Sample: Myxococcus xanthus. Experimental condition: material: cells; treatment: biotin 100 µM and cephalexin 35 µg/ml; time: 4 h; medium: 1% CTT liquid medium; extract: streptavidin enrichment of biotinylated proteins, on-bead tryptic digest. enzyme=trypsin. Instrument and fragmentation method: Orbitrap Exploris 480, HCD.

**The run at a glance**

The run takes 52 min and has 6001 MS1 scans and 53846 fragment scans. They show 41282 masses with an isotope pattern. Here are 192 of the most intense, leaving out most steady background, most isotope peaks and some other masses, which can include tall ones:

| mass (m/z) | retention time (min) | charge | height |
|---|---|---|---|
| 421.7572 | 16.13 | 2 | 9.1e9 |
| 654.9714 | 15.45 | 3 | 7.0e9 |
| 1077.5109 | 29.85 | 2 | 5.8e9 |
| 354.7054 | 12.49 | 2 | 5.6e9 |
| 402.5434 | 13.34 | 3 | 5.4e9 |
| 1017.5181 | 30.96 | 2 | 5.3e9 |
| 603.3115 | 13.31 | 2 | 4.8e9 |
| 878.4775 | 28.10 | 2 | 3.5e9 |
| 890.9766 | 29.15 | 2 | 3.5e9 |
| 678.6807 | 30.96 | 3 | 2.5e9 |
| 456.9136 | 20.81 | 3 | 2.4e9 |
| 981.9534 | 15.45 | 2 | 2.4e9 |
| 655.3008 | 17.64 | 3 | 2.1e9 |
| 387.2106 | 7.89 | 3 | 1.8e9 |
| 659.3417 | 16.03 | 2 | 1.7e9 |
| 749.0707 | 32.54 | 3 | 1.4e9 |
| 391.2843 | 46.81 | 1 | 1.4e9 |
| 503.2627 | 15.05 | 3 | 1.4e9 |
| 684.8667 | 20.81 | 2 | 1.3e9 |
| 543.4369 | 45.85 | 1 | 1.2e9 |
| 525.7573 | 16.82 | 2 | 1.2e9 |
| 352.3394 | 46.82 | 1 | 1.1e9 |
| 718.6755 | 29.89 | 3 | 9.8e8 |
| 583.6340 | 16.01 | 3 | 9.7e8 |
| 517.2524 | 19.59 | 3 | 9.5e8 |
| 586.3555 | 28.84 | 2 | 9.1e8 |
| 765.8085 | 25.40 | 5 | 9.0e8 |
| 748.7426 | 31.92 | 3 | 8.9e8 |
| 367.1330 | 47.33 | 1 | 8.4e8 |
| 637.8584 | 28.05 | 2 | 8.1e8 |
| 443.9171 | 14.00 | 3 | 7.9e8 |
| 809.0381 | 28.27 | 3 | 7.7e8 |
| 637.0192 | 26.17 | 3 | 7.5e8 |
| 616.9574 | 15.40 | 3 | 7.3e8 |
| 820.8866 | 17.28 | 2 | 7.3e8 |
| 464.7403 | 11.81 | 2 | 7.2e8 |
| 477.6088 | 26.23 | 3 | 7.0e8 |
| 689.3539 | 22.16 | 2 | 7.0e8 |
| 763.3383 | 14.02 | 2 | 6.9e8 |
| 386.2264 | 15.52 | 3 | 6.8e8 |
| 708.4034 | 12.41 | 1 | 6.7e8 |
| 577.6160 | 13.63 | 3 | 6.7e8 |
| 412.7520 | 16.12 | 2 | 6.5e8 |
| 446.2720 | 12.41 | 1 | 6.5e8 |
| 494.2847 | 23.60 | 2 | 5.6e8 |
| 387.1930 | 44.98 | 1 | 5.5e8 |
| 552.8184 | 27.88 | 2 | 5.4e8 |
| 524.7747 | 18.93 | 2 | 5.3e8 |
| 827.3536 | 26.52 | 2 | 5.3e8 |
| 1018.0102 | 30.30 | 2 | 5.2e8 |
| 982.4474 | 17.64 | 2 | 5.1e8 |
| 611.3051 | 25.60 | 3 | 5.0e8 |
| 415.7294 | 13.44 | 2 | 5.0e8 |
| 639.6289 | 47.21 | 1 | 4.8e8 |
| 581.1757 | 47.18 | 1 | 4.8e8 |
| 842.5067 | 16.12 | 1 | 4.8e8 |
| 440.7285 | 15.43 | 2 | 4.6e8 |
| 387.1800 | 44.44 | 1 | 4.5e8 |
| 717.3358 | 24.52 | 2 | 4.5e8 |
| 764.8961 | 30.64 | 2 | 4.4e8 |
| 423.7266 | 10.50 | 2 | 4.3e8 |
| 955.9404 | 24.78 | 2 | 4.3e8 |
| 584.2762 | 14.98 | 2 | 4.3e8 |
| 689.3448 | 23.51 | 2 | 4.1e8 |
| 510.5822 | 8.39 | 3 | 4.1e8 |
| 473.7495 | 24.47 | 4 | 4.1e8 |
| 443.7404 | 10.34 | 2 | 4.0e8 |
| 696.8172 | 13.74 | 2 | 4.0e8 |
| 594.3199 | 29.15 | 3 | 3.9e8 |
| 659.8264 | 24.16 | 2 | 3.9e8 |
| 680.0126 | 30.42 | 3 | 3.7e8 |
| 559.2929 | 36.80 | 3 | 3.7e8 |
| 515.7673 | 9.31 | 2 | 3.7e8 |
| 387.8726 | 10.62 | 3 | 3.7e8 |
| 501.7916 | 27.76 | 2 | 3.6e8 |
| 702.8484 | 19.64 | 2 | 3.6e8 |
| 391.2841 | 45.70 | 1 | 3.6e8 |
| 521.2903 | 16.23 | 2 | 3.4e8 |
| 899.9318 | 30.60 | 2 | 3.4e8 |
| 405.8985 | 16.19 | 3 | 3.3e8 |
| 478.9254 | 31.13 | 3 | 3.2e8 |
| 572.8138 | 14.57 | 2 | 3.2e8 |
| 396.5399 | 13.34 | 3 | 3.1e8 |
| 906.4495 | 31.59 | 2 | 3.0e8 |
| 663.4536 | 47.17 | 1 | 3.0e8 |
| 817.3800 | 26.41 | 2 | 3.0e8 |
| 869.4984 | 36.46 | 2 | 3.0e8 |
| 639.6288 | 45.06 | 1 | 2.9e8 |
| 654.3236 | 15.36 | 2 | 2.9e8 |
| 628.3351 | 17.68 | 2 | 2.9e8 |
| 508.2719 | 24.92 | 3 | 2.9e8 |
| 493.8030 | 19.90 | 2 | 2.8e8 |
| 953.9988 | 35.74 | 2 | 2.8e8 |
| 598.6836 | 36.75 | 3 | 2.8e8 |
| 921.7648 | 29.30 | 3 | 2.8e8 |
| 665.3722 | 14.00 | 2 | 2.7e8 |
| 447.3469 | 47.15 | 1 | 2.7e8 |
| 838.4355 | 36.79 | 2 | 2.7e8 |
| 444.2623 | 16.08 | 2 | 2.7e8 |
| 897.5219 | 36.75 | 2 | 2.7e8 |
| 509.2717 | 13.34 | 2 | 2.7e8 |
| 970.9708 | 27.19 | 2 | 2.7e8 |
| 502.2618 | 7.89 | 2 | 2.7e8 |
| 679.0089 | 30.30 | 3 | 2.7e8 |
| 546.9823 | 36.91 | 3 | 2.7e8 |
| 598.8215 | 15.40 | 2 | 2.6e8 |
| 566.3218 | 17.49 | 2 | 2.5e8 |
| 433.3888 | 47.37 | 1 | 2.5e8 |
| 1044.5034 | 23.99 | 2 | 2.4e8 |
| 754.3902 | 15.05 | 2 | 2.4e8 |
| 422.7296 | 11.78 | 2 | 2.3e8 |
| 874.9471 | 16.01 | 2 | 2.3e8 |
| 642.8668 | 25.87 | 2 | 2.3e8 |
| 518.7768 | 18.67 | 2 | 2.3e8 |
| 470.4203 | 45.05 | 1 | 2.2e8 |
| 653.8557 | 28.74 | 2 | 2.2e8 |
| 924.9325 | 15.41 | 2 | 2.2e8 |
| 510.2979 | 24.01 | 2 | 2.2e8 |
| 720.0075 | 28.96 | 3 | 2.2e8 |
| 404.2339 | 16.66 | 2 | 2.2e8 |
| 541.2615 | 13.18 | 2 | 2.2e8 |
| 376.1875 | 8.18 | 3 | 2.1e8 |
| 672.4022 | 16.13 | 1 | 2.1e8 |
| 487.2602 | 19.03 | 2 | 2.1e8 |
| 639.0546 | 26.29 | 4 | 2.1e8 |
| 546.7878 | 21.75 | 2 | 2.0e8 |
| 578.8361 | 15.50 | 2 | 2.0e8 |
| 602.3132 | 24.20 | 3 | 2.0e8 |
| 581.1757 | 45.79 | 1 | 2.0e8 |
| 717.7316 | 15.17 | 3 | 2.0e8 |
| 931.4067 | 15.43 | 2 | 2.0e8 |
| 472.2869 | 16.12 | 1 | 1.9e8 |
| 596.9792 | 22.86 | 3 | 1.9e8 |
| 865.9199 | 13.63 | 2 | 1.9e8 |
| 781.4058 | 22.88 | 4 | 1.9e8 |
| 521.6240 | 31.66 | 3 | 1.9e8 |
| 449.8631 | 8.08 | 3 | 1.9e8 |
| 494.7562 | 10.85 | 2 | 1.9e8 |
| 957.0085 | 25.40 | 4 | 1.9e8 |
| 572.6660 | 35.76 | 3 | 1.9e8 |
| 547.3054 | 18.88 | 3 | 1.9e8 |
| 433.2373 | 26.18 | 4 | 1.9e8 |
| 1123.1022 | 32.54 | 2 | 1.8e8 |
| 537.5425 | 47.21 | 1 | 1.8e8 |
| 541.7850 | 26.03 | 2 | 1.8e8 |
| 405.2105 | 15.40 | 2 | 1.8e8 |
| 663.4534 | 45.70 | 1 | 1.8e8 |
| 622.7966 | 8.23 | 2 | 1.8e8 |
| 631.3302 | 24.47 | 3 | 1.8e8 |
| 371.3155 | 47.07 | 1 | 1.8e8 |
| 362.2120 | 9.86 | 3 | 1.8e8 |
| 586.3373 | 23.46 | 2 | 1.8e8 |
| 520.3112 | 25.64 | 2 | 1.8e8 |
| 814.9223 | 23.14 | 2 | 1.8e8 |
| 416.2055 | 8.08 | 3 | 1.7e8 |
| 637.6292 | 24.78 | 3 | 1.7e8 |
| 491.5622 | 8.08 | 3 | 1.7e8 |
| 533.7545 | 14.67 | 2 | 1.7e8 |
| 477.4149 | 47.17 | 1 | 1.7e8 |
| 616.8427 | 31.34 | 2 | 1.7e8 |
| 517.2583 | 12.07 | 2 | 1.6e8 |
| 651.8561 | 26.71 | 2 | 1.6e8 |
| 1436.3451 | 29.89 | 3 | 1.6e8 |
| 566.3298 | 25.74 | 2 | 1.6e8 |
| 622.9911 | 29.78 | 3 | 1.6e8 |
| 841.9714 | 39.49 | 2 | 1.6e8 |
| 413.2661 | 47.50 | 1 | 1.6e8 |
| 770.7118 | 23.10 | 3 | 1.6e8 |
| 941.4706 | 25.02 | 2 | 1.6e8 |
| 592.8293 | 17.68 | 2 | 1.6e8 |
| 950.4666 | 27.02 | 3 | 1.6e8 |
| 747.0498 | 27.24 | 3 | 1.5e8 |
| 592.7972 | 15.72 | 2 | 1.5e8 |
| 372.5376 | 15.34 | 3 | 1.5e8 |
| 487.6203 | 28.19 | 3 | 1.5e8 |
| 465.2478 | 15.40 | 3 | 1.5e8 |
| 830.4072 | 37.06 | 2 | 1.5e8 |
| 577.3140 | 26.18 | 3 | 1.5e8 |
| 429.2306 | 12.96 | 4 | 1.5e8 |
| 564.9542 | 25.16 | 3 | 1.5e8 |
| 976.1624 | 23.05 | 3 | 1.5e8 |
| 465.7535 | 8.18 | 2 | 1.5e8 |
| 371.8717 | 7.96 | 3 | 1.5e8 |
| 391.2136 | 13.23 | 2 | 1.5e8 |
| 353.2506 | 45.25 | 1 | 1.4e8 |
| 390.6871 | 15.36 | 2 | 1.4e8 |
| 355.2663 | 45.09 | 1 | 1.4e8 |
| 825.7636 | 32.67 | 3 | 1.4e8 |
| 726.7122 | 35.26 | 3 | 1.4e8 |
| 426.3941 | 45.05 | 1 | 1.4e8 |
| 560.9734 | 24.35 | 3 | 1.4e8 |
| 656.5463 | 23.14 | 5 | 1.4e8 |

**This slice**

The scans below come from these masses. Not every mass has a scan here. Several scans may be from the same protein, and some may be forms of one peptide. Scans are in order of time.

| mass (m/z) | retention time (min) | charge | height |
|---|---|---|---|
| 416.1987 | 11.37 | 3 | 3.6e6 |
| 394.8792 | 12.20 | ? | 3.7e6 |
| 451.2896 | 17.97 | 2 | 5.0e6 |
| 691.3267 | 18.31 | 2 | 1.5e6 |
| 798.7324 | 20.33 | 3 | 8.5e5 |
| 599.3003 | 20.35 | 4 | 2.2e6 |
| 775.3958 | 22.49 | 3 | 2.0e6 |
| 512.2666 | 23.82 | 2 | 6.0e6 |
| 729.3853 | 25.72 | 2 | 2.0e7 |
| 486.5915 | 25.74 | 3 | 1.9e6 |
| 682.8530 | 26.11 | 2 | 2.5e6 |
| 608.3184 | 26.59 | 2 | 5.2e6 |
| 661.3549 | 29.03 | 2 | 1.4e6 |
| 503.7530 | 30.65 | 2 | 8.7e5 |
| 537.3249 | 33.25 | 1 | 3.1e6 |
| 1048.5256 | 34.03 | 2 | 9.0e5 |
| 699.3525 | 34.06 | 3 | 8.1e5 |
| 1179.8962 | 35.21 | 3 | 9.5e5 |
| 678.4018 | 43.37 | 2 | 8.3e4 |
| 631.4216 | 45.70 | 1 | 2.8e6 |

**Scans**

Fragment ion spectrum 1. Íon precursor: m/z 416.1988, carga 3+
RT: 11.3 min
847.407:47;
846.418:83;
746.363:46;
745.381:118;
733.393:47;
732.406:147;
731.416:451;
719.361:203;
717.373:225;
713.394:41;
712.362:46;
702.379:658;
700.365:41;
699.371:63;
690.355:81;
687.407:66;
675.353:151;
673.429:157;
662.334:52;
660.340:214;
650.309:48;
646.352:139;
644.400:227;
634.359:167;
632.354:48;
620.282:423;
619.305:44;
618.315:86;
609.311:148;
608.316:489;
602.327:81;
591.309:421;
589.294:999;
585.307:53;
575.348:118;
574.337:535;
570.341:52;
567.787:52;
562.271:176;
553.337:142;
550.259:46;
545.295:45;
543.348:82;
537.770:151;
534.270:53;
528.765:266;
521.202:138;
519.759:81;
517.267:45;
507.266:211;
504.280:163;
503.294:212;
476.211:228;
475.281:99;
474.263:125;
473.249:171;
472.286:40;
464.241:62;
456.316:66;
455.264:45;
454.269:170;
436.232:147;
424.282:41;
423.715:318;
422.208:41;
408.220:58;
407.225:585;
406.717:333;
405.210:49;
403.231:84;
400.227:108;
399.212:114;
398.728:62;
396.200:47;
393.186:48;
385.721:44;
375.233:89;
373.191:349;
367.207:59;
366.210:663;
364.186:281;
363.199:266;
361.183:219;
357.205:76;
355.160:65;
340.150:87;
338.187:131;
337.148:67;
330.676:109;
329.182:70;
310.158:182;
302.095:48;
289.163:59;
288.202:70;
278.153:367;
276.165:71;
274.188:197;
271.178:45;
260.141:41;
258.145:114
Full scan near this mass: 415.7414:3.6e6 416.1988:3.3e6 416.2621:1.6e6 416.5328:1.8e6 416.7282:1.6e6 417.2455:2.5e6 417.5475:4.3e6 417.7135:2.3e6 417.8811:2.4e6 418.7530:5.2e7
Proposed peptide: GDEVTHTAFNR
P(correct): 99%
What each peak is: y2 +NR = 289.163 | y3 +F = 436.232 | y4 +A = 507.266 | y5 +T = 608.316 | y6 +H = 745.381 | y6++ = 373.191 | y7 +T = 846.418 | y7++ = 423.715 | y8++ +V = 473.249 | y9++ +E = 537.770 | b3 +GDE = 302.095 | y6-H2O++ = 364.186 | y8-H2O++ = 464.241 | y9-H2O++ = 528.765

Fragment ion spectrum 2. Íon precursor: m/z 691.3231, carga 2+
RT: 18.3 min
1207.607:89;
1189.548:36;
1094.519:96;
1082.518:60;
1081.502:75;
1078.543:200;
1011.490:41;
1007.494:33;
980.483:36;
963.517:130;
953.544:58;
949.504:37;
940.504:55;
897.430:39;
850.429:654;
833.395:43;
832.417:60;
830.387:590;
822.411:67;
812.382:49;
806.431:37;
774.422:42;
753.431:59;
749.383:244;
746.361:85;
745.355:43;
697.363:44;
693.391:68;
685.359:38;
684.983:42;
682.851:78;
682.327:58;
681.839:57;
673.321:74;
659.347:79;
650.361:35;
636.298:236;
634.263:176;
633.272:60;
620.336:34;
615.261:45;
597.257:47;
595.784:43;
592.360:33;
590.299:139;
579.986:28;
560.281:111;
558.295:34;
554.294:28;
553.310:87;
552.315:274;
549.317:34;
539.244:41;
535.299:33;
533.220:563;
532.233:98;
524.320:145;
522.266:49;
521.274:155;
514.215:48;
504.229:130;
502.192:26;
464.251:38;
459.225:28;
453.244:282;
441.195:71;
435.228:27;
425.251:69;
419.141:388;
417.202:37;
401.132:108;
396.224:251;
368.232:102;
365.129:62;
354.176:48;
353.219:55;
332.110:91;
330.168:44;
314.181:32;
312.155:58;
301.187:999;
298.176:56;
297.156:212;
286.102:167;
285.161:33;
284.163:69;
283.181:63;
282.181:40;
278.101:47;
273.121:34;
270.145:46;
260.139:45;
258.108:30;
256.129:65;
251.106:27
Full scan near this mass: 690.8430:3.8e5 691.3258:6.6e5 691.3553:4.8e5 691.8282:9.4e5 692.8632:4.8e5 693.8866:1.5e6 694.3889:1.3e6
Proposed peptide: SSEDITLDGYPGK
P(correct): 90%
What each peak is: y3 +PGK = 301.187 | y4 +Y = 464.251 | y5 +G = 521.274 | y6 +D = 636.298 | y7 +L = 749.383 | y8 +T = 850.429 | y9 +I = 963.517 | y10 +D = 1078.543 | b4 = 419.141 | b6 +IT = 633.272 | b7 +L = 746.361 | y3-NH3 = 284.163 | y8-H2O = 832.417 | y8-NH3 = 833.395 | y8-NH3++ = 417.202 | y11-NH3++ = 595.784 | b3-H2O = 286.102 | b4-H2O = 401.132 | b5-H2O = 514.215 | b6-H2O = 615.261 | precursor-H2O++ = 682.327 | int DIT-H2O = 312.155 | int DIT = 330.168 | int SED = 332.110

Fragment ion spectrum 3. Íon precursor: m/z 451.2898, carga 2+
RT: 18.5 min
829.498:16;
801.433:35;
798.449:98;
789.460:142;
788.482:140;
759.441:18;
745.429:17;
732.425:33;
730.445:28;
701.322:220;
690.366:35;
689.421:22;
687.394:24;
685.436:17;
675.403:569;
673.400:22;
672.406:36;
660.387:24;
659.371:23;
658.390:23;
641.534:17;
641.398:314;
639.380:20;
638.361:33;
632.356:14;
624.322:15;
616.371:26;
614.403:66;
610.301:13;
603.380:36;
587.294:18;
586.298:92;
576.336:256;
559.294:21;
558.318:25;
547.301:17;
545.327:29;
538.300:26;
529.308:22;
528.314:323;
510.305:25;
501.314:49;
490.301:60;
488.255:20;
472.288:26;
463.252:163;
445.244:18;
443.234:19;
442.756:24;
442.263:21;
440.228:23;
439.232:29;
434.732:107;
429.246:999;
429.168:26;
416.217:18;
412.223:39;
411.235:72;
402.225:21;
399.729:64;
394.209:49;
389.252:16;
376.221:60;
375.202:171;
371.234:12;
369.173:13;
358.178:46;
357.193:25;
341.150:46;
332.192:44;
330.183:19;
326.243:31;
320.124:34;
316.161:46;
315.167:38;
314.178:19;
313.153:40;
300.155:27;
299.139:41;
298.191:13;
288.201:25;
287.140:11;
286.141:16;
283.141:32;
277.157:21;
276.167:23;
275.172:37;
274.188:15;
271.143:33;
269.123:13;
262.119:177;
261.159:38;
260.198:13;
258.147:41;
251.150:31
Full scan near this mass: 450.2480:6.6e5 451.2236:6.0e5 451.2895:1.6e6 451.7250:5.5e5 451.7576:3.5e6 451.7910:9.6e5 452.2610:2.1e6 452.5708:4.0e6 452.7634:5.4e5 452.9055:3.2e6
Proposed peptide: LLVLSTQK
P(correct): 99%
What each peak is: y2 +QK = 275.172 | y3 +T = 376.221 | y4 +S = 463.252 | y5 +L = 576.336 | y6 +V = 675.403 | y7 +L = 788.482 | b3 +LLV = 326.243 | y2-NH3 = 258.147 | y4-H2O = 445.244 | y5-H2O = 558.318
Likely co-fragmented peptide: NFLVPQGK, charge 2, m/z 451.76; its peaks: b2 = 262.119 | y3 = 332.192 | b3 = 375.202 | y4 = 429.246 | y5 = 528.314 | y6 = 641.398

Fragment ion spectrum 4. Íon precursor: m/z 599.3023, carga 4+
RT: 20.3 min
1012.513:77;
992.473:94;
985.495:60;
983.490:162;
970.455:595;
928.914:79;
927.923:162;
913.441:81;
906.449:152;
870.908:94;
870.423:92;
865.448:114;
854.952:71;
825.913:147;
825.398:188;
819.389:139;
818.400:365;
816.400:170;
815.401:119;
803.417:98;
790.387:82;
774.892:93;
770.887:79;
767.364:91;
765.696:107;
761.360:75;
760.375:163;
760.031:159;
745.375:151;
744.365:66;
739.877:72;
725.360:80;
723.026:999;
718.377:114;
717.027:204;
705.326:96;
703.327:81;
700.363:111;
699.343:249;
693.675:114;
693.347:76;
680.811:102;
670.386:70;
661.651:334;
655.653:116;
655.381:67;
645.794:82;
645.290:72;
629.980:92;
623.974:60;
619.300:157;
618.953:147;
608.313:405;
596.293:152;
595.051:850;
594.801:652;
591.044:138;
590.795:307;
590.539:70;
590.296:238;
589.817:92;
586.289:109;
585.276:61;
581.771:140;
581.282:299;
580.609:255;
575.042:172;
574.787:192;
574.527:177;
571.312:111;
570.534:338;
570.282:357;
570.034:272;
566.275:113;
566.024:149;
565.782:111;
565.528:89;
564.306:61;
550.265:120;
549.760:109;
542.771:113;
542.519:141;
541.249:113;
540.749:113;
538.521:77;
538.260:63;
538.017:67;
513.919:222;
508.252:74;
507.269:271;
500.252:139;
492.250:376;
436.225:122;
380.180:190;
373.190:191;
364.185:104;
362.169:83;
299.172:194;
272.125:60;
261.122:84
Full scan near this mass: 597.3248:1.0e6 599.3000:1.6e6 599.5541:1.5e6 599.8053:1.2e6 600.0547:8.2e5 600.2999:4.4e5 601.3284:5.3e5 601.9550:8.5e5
Against scan 1, this peptide measures about 1147.61 Da heavier. The peaks in common include scan 1's y3, y4, y5, y6 and y6++.
Proposed peptide: VQALKDAEHRGDEVTHTAFNR
P(correct): 99%
What each peak is: y3 +FNR = 436.225 | y4 +A = 507.269 | y5 +T = 608.313 | y6 +H = 745.375 | y6++ = 373.190 | y13+++ = 513.919 | y15++ +AE = 870.423 | y15+++ = 580.609 | y16++ +D = 927.923 | y16+++ = 618.953 | y17+++ +K = 661.651 | y18+++ +L = 699.343 | y19+++ +A = 723.026 | y19++++ = 542.519 | b3 +VQA = 299.172 | b6 +LKD = 655.381 | b13++ = 725.360 | b14++ +V = 774.892 | b16+++ +TH = 596.293 | b17+++ +T = 629.980 | y5-H2O = 590.296 | y6-H2O++ = 364.185 | y13-H2O++ = 761.360 | b15-H2O++ = 816.400 | precursor-H2O++++ = 594.801 | precursor-NH3++++ = 595.051 | y19++++ M+1 = 542.771

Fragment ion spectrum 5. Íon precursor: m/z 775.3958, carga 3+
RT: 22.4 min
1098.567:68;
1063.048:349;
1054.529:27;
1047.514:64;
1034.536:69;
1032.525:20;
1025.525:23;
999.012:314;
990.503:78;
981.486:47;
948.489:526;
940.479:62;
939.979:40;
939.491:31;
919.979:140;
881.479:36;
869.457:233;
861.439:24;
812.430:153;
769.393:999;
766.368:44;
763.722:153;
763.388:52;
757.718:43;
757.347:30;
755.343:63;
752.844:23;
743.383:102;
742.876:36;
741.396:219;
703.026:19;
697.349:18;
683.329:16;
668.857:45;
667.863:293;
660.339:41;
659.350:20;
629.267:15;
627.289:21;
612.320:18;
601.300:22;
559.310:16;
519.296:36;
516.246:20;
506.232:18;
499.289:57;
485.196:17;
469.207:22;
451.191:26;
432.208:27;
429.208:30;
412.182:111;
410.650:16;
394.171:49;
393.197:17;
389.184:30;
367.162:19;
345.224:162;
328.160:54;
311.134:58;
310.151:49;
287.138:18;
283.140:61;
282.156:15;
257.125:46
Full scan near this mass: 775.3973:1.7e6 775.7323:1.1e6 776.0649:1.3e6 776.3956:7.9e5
Proposed peptide: QAGATGTNAAFPAERPNPLDAVR
P(correct): 99%
What each peak is: y3 +AVR = 345.224 | y8 = 881.479 | y9++ +R = 519.296 | y12++ +PAE = 667.863 | y13++ +F = 741.396 | y15++ +AA = 812.430 | y16++ +N = 869.457 | y17++ +T = 919.979 | y18++ +G = 948.489 | y19++ +T = 999.012 | y20++ +A = 1034.536 | y21++ +G = 1063.048 | y22++ +A = 1098.567 | b3 +QAG = 257.125 | b4 +A = 328.160 | b5 +T = 429.208 | y12-NH3++ = 659.350 | y18-H2O++ = 939.491 | y18-NH3++ = 939.979 | y19-NH3++ = 990.503 | y20-H2O++ = 1025.525 | y21-NH3++ = 1054.529 | b4-H2O = 310.151 | b4-NH3 = 311.134 | b5-NH3 = 412.182 | b6-NH3 = 469.207 | b20-H2O++ = 981.486 | precursor-H2O+++ = 769.393 | y18-NH3++ M+1 = 940.479

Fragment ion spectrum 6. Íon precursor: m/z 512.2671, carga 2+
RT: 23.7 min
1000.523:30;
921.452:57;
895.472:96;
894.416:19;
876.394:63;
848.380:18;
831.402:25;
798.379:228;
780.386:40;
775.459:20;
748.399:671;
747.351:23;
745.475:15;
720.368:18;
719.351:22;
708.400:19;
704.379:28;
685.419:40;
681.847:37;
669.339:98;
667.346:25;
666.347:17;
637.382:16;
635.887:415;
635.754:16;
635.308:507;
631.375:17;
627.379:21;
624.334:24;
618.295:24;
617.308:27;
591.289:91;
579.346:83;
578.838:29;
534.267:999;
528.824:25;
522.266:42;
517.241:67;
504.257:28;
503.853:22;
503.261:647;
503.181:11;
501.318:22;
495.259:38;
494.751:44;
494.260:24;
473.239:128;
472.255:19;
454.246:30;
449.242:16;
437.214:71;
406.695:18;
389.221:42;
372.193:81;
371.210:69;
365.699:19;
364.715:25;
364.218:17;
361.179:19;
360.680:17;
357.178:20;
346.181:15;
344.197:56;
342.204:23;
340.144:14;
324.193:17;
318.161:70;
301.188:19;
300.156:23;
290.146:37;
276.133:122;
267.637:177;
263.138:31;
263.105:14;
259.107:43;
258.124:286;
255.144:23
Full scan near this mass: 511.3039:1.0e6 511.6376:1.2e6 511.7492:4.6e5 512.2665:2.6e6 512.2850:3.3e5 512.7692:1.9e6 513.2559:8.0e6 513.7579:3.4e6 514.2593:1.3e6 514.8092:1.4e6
Proposed peptide: QFITPFDR
P(correct): 99%
What each peak is: y2 +DR = 290.146 | y3 +F = 437.214 | y4 +P = 534.267 | y4++ = 267.637 | y5++ +T = 318.161 | y6 +I = 748.399 | y7 +F = 895.472 | b2 +QF = 276.133 | b3 +I = 389.221 | y4-NH3 = 517.241 | y5-H2O = 617.308 | y5-NH3 = 618.295 | y6-H2O++ = 365.699 | b2-H2O = 258.124 | b2-NH3 = 259.107 | b3-H2O = 371.210 | b3-NH3 = 372.193 | b4-H2O = 472.255 | b4-NH3 = 473.239 | b7-H2O = 831.402 | precursor-H2O++ = 503.261 | int FD = 263.105

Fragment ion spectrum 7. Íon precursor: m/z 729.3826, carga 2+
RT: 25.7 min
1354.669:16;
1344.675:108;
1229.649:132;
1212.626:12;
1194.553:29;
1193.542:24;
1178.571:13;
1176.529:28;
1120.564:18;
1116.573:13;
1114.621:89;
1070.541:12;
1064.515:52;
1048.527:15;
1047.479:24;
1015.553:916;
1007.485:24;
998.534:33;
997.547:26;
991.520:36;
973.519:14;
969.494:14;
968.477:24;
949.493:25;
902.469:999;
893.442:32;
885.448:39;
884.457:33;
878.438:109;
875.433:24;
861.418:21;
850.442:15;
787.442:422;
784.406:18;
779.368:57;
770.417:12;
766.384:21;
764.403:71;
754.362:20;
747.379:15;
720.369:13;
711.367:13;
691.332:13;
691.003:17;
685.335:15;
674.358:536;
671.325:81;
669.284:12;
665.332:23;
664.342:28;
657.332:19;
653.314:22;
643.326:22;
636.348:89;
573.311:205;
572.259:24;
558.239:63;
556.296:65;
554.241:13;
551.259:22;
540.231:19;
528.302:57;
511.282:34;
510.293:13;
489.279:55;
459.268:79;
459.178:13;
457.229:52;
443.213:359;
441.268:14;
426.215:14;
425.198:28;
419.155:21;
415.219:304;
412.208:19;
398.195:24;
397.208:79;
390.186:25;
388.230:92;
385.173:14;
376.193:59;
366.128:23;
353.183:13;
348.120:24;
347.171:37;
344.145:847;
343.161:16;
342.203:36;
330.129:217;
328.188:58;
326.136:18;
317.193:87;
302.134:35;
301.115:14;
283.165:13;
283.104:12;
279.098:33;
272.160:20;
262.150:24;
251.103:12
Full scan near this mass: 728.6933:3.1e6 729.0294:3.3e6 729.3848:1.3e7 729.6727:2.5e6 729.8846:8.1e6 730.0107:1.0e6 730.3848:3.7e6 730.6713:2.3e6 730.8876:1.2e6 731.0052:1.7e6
Proposed peptide: IDDVLDLTNAAAAR
P(correct): 99%
What each peak is: y3 +AAR = 317.193 | y4 +A = 388.230 | y5 +A = 459.268 | y6 +N = 573.311 | y7 +T = 674.358 | y8 +L = 787.442 | y9 +D = 902.469 | y10 +L = 1015.553 | y11 +V = 1114.621 | y12 +D = 1229.649 | y13 +D = 1344.675 | b3 +IDD = 344.145 | b4 +V = 443.213 | b5 +L = 556.296 | b6 +D = 671.325 | b7 +L = 784.406 | b8 +T = 885.448 | b10 +NA = 1070.541 | y7-NH3 = 657.332 | y8-NH3 = 770.417 | y9-H2O = 884.457 | y10-H2O = 997.547 | y10-NH3 = 998.534 | b3-H2O = 326.136 | b4-H2O = 425.198 | b6-H2O = 653.314 | a4 = 415.219 | a5 = 528.302 | a6 = 643.326 | int DVL = 328.188 | int DDV = 330.129 | int LDL = 342.203 | int VLDL = 441.268

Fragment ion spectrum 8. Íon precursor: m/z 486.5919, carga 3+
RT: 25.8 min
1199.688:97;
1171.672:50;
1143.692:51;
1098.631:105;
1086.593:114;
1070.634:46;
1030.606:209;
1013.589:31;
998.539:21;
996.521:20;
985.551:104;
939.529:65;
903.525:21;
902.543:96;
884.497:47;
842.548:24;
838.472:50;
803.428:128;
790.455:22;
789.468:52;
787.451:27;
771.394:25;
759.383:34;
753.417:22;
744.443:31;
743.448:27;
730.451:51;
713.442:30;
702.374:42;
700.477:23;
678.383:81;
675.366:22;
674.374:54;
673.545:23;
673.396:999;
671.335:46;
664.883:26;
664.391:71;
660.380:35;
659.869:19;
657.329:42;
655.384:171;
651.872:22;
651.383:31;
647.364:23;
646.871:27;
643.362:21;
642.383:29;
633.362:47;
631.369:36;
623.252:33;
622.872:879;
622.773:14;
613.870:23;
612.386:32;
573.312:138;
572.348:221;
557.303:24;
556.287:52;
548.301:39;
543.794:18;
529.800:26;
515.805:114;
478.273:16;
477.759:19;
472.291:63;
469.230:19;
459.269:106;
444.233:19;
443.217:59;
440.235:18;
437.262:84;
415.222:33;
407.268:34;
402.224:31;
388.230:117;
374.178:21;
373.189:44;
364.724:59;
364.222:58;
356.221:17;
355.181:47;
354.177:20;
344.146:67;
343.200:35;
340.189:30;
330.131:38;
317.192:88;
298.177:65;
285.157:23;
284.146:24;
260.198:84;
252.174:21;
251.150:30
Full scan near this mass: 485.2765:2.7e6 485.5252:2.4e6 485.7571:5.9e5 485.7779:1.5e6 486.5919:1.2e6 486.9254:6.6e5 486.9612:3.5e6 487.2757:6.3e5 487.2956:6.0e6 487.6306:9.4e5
The same neutral mass as scan 7, at another charge and at about the same time. The peaks in common include scan 7's b4, b5, b6, y3, y4, y5, y6 and y8.
Proposed peptide: IDDVLDLTNAAAAR
P(correct): 90%
What each peak is: y3 +AAR = 317.192 | y4 +A = 388.230 | y5 +A = 459.269 | y6 +N = 573.312 | y8 +LT = 787.451 | b3 +IDD = 344.146 | b4 +V = 443.217 | b5 +L = 556.287 | b6 +D = 671.335 | y7-NH3 = 657.329 | y10-NH3 = 998.539 | a4 = 415.222
Likely co-fragmented peptide: ITTIQIRPEFIK, charge 3, m/z 486.96; its peaks: y2 = 260.198 | y3 = 407.268 | y5 = 633.362 | y6 = 789.468 | y7 = 902.543 | y8 = 1030.606 | y9 = 1143.692 | b10 = 1199.688

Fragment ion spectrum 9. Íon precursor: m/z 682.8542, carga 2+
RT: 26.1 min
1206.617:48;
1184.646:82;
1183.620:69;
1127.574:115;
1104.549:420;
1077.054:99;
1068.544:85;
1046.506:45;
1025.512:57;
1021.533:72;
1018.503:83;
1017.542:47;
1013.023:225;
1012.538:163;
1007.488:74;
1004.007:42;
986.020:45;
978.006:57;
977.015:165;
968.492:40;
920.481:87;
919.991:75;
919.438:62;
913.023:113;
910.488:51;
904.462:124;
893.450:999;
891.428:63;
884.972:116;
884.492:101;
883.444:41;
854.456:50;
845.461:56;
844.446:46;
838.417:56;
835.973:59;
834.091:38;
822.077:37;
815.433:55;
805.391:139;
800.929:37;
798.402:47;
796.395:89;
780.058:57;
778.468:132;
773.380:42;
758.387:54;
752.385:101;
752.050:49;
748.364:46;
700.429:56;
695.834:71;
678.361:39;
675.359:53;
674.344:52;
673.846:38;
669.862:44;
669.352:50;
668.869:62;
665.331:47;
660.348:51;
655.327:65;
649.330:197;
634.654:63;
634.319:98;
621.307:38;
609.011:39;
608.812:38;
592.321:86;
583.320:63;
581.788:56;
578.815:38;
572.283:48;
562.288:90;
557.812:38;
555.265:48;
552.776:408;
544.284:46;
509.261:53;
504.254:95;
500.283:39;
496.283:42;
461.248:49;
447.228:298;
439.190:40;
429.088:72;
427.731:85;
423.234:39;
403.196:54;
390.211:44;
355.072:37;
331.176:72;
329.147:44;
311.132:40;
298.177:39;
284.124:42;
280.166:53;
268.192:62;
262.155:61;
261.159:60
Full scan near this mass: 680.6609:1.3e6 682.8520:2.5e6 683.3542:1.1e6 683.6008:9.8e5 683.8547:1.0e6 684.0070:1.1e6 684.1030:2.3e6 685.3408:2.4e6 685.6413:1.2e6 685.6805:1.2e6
Proposed peptide: FIPNPFSTASGAR
P(correct): 99%
What each peak is: y4 = 390.211 | y5 +A = 461.248 | y6 +T = 562.288 | y7 +S = 649.330 | y8 +F = 796.395 | y9 +P = 893.450 | y9++ = 447.228 | y10 +N = 1007.488 | y10++ = 504.254 | y11 +P = 1104.549 | y11++ = 552.776 | b2 +FI = 261.159 | b8 = 904.462 | y6-H2O = 544.284 | precursor-H2O++ = 673.846 | precursor-NH3++ = 674.344

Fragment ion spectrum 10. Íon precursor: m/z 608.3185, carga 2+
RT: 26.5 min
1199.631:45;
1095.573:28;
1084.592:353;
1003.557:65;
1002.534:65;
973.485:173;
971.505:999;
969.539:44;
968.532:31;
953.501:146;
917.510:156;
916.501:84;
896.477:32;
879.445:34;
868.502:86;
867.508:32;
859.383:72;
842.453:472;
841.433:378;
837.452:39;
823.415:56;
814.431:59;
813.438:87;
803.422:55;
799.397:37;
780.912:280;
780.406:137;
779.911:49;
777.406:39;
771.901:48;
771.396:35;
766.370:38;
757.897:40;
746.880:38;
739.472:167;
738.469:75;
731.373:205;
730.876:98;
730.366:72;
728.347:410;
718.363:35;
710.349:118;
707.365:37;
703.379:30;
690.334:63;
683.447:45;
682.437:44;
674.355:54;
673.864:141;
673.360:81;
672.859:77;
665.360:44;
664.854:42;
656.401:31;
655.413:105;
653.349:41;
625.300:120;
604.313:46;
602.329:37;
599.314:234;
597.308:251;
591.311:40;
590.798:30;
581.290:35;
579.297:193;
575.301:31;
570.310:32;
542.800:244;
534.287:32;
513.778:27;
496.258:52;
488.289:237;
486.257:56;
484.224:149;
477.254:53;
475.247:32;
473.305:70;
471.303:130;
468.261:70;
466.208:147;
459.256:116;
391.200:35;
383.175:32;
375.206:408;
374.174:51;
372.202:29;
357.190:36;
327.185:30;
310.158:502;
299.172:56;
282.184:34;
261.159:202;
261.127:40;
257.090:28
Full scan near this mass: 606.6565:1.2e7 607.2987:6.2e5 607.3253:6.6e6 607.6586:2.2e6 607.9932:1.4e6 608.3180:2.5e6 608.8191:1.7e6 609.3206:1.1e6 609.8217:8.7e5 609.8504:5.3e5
Proposed peptide: MLEK[+226.0776]LMPK
P(correct): 90%
What each peak is: y3 +MPK = 375.206 | y4 +L = 488.289 | y5 +K[+226.0776] = 842.453 | y6 +E = 971.505 | y6++ = 486.257 | y7 +L = 1084.592 | y7++ = 542.800 | b3 +MLE = 374.174 | b4 +K[+226.0776] = 728.347 | b5 +L = 841.433 | y6-H2O = 953.501 | y6-H2O++ = 477.254 | y7-NH3++ = 534.287 | b5-H2O = 823.415 | a5 = 813.438 | precursor-H2O++ = 599.314 | int K[+226.0776]L = 468.261 | int EK[+226.0776] = 484.224 | int LEK[+226.0776]-H2O = 579.297 | int LEK[+226.0776] = 597.308

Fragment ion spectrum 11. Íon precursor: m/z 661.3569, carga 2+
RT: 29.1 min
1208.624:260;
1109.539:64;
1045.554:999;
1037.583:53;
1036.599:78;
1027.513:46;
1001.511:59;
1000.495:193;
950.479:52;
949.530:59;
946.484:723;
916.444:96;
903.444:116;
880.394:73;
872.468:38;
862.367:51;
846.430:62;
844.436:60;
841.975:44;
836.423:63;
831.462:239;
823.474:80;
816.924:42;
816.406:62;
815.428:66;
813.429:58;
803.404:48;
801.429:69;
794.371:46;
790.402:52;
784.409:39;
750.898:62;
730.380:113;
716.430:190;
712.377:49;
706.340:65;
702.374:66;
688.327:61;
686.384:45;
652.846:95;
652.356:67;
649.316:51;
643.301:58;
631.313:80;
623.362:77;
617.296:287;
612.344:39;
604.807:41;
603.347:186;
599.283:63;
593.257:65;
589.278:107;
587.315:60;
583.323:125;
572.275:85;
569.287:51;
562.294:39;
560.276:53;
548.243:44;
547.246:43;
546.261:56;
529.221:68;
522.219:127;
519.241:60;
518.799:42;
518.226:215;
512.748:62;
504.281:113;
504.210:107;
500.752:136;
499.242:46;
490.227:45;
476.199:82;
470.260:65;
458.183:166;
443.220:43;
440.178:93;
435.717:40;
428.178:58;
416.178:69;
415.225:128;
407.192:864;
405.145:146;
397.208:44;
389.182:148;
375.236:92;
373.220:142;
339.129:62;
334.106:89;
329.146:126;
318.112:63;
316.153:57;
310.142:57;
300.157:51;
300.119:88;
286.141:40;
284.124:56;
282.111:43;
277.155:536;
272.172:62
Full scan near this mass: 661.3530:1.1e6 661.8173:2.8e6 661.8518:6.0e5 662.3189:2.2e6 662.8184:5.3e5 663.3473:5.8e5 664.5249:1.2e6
Proposed peptide: IYVDDLVESIR
P(correct): 90%
What each peak is: y3 +SIR = 375.236 | y4 +E = 504.281 | y5 +V = 603.347 | y6 +L = 716.430 | y7 +D = 831.462 | y8 +D = 946.484 | y9 +V = 1045.554 | y10 +Y = 1208.624 | y10++ = 604.807 | b2 +IY = 277.155 | precursor-H2O++ = 652.356 | precursor-NH3++ = 652.846 | int VES = 316.153
Likely co-fragmented peptide: AQYETIAEQNR, charge 2, m/z 661.82; its peaks: y4 = 546.261 | b5 = 593.257 | b6 = 706.340 | y6 = 730.380

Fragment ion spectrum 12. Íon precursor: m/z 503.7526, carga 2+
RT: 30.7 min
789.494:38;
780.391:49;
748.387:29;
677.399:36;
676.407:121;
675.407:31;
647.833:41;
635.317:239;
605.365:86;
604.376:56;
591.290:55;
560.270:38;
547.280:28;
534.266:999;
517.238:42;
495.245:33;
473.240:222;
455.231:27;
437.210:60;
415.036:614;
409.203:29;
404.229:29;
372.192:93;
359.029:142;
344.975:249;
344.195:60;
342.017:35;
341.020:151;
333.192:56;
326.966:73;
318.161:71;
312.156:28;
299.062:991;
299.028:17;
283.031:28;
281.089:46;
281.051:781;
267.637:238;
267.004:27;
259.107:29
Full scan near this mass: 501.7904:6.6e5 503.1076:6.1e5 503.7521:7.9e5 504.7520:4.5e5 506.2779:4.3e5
Against scan 6, the neutral mass is about 17.03 Da lighter. Shared peaks include that scan's y3, y4, y4++, y5++ and y6. Shifted by that mass: scan 6's b2 to 259.107, b3 to 372.192.
Proposed peptide: [-17.0265]-QFITPFDR
P(correct): 99%
What each peak is: y3 +FDR = 437.210 | y4 +P = 534.266 | y4++ = 267.637 | y5 +T = 635.317 | y5++ = 318.161 | y6 +I = 748.387 | b2 +[-17.0265]-QF = 259.107 | b3 +I = 372.192 | b4 +T = 473.240 | y4-NH3 = 517.238 | b4-H2O = 455.231 | a3 = 344.195 | precursor-NH3++ = 495.245

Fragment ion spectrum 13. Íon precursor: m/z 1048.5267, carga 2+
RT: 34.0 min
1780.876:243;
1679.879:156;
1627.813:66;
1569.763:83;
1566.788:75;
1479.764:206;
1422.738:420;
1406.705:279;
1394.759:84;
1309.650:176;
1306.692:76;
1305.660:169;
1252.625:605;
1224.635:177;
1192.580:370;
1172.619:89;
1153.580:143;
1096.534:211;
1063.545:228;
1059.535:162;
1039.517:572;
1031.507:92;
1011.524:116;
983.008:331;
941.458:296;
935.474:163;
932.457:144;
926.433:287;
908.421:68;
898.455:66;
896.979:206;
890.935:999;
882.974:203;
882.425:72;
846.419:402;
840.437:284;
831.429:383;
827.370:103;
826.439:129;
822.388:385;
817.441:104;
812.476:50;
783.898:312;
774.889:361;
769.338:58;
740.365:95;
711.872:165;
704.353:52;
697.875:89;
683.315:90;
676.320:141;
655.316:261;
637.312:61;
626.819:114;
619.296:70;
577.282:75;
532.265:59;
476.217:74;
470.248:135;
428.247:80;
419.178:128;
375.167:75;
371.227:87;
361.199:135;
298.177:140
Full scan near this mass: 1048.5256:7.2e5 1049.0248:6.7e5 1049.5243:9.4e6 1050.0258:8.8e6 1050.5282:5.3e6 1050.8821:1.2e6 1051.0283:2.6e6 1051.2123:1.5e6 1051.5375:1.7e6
Proposed peptide: ITTPGGYTIEQLGQFEWR
P(correct): 99%
What each peak is: y2 +WR = 361.199 | y4 +FE = 637.312 | y6 +GQ = 822.388 | y7 +L = 935.474 | y8 +Q = 1063.545 | y9 +E = 1192.580 | y10 +I = 1305.660 | y11 +T = 1406.705 | y12 +Y = 1569.763 | y15 +PGG = 1780.876 | y15++ = 890.935 | y16++ +T = 941.458 | y4-H2O = 619.296 | y15-NH3++ = 882.425 | y16-H2O++ = 932.457 | b3-H2O = 298.177 | precursor-H2O++ = 1039.517 | int PGGY = 375.167 | int PGGYT = 476.217

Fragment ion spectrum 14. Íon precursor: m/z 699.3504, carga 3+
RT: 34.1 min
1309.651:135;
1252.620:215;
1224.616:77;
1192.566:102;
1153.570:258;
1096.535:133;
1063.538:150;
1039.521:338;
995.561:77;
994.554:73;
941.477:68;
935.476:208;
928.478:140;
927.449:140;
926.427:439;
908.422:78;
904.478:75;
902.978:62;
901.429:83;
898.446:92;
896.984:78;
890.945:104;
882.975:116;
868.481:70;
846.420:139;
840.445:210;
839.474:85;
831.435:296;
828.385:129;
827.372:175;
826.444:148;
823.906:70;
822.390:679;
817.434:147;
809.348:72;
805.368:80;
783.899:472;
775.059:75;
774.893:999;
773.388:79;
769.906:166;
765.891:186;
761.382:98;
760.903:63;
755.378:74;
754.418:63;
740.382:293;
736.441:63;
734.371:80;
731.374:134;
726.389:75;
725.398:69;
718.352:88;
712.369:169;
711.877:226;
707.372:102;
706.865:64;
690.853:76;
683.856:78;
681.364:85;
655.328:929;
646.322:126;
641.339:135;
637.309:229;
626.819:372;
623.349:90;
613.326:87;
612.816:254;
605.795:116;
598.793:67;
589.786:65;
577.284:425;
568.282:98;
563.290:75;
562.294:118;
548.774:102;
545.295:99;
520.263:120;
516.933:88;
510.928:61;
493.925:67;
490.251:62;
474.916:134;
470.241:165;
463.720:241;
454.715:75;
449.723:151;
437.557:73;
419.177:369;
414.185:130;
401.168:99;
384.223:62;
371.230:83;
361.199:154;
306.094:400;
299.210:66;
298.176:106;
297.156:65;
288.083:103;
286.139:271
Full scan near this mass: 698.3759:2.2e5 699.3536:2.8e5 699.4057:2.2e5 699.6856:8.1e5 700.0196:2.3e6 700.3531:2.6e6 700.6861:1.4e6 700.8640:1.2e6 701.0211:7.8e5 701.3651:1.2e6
The same neutral mass as scan 13, at another charge and at about the same time. Recurring here: that scan's y2, y4, y6, y7, y8, y9, y15++ and y16++.
Proposed peptide: ITTPGGYTIEQLGQFEWR
P(correct): 90%
What each peak is: y2 +WR = 361.199 | y4 +FE = 637.309 | y6 +GQ = 822.390 | y7 +L = 935.476 | y8 +Q = 1063.538 | y9 +E = 1192.566 | y15++ = 890.945 | y16++ +T = 941.477 | b9 = 904.478 | y6-NH3 = 805.368 | b3-H2O = 298.176 | b8-H2O = 773.388

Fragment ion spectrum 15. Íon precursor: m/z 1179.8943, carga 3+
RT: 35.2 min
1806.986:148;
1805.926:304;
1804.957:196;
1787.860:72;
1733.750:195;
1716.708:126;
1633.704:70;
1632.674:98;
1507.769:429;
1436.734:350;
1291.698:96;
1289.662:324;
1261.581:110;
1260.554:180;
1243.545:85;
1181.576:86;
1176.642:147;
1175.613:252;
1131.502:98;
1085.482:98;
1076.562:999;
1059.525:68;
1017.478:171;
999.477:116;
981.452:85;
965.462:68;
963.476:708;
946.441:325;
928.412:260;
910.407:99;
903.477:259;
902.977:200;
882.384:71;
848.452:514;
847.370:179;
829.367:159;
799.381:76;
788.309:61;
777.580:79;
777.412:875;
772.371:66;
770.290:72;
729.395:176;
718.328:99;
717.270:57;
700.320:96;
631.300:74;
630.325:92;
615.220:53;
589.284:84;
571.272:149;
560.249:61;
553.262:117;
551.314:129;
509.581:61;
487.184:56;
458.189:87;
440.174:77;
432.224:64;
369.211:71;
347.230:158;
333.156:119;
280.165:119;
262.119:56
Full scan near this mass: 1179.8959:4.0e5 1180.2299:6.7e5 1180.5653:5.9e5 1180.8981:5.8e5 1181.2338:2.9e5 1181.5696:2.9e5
Proposed peptide: EASSTIEEVANEGGEETPTVAFNVLDAPEGFTVK
P(correct): 99%
What each peak is: y3 +TVK = 347.230 | y5 +GF = 551.314 | y7 +PE = 777.412 | y8 +A = 848.452 | y9 +D = 963.476 | y10 +L = 1076.562 | y11 +V = 1175.613 | y12 +N = 1289.662 | y13 +F = 1436.734 | y14 +A = 1507.769 | y17 +PTV = 1804.957 | y17++ = 902.977 | b6 = 589.284 | b7 +E = 718.328 | b8 +E = 847.370 | b9 +V = 946.441 | b10 +A = 1017.478 | b11 +N = 1131.502 | b12 +E = 1260.554 | b16 = 1632.674 | b17 +T = 1733.750 | y10-NH3 = 1059.525 | b5-H2O = 458.189 | b6-H2O = 571.272 | b7-H2O = 700.320 | b8-H2O = 829.367 | b9-H2O = 928.412 | b10-H2O = 999.477 | b12-NH3 = 1243.545 | b17-NH3 = 1716.708 | int FN = 262.119 | int AFN = 333.156 | int PTVA = 369.211 | int VAFN = 432.224 | int PTVAFN = 630.325 | y17++ M+1 = 903.477

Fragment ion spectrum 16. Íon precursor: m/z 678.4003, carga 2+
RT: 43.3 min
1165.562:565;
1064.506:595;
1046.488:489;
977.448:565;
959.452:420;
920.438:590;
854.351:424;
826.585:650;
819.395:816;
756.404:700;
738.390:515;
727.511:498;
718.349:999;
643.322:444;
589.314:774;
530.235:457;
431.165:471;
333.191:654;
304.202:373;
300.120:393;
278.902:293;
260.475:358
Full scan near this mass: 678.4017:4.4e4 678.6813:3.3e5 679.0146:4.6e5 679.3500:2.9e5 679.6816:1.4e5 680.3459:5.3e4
Proposed peptide: SPDMVVGLLAILK
P(correct): 90%
What each peak is: y7 = 727.511 | y8 +V = 826.585 | b3 +SPD = 300.120 | b4 +M = 431.165 | b5 +V = 530.235
Likely co-fragmented peptide: INTQWLLTSGTTEANAWK, charge 3, m/z 678.68; its peaks: y5 = 589.314 | b5 = 643.322 | y10 = 1064.506 | y11 = 1165.562

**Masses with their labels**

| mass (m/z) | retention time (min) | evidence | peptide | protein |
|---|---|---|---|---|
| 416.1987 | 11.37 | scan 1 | GDEVTHTAFNR | Phosphate transport regulator (Q1DA21) |
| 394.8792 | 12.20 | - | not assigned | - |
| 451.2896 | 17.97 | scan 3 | LLVLSTQK | Phosphate transport regulator (Q1DA21) |
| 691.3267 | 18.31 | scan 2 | SSEDITLDGYPGK | Lipoprotein (Q1CXU6) |
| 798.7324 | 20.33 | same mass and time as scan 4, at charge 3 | VQALKDAEHRGDEVTHTAFNR | Phosphate transport regulator (Q1DA21) |
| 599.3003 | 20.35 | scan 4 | VQALKDAEHRGDEVTHTAFNR | Phosphate transport regulator (Q1DA21) |
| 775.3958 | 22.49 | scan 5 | QAGATGTNAAFPAERPNPLDAVR | DUF1521 domain-containing protein (A0AAE6FYN2) |
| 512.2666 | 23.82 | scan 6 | QFITPFDR | Phosphate transport regulator (Q1DA21) |
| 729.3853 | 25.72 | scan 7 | IDDVLDLTNAAAAR | Phosphate transport regulator (Q1DA21) |
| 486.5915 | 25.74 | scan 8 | IDDVLDLTNAAAAR | Phosphate transport regulator (Q1DA21) |
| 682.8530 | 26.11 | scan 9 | FIPNPFSTASGAR | Non-ribosomal peptide synthetase (Q1D6B8) |
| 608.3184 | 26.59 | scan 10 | MLEK[+226.0776]LMPK | Phosphate transport regulator (Q1DA21) |
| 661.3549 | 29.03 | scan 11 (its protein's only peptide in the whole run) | IYVDDLVESIR | actC (rests on one peptide) |
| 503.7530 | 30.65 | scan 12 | [-17.0265]-QFITPFDR | Phosphate transport regulator (Q1DA21) |
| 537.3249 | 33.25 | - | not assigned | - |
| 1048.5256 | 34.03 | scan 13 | ITTPGGYTIEQLGQFEWR | DUF1521 domain-containing protein (A0AAE6FYN2) |
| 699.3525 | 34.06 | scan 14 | ITTPGGYTIEQLGQFEWR | DUF1521 domain-containing protein (A0AAE6FYN2) |
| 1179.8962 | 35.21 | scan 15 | EASSTIEEVANEGGEETPTVAFNVLDAPEGFTVK | Lipoprotein (Q1CXU6) |
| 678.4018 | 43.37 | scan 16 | SPDMVVGLLAILK | Non-ribosomal peptide synthetase (Q1D6B8) |
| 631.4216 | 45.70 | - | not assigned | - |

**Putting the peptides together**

- Scans 1, 3, 4, 6, 7, 8, 10 and 12: 6 peptides of Phosphate transport regulator (MXAN_2281, Q1DA21). These scans cover residues 1-8, 44-64, 68-75, 85-98 and 117-124 of its 208 residues.
- Scans 2 and 15: 2 peptides of Lipoprotein (MXAN_6660, Q1CXU6). These scans cover residues 33-66 and 140-152 of its 250 residues.
- Scans 5, 13 and 14: 2 peptides of DUF1521 domain-containing protein (BHS09_11795, A0AAE6FYN2). These scans cover residues 72-94 and 108-125 of its 388 residues.
- Scans 9 and 16: 2 peptides of Non-ribosomal peptide synthetase (MXAN_3618, Q1D6B8). These scans cover residues 567-579 and 1940-1952 of its 4567 residues.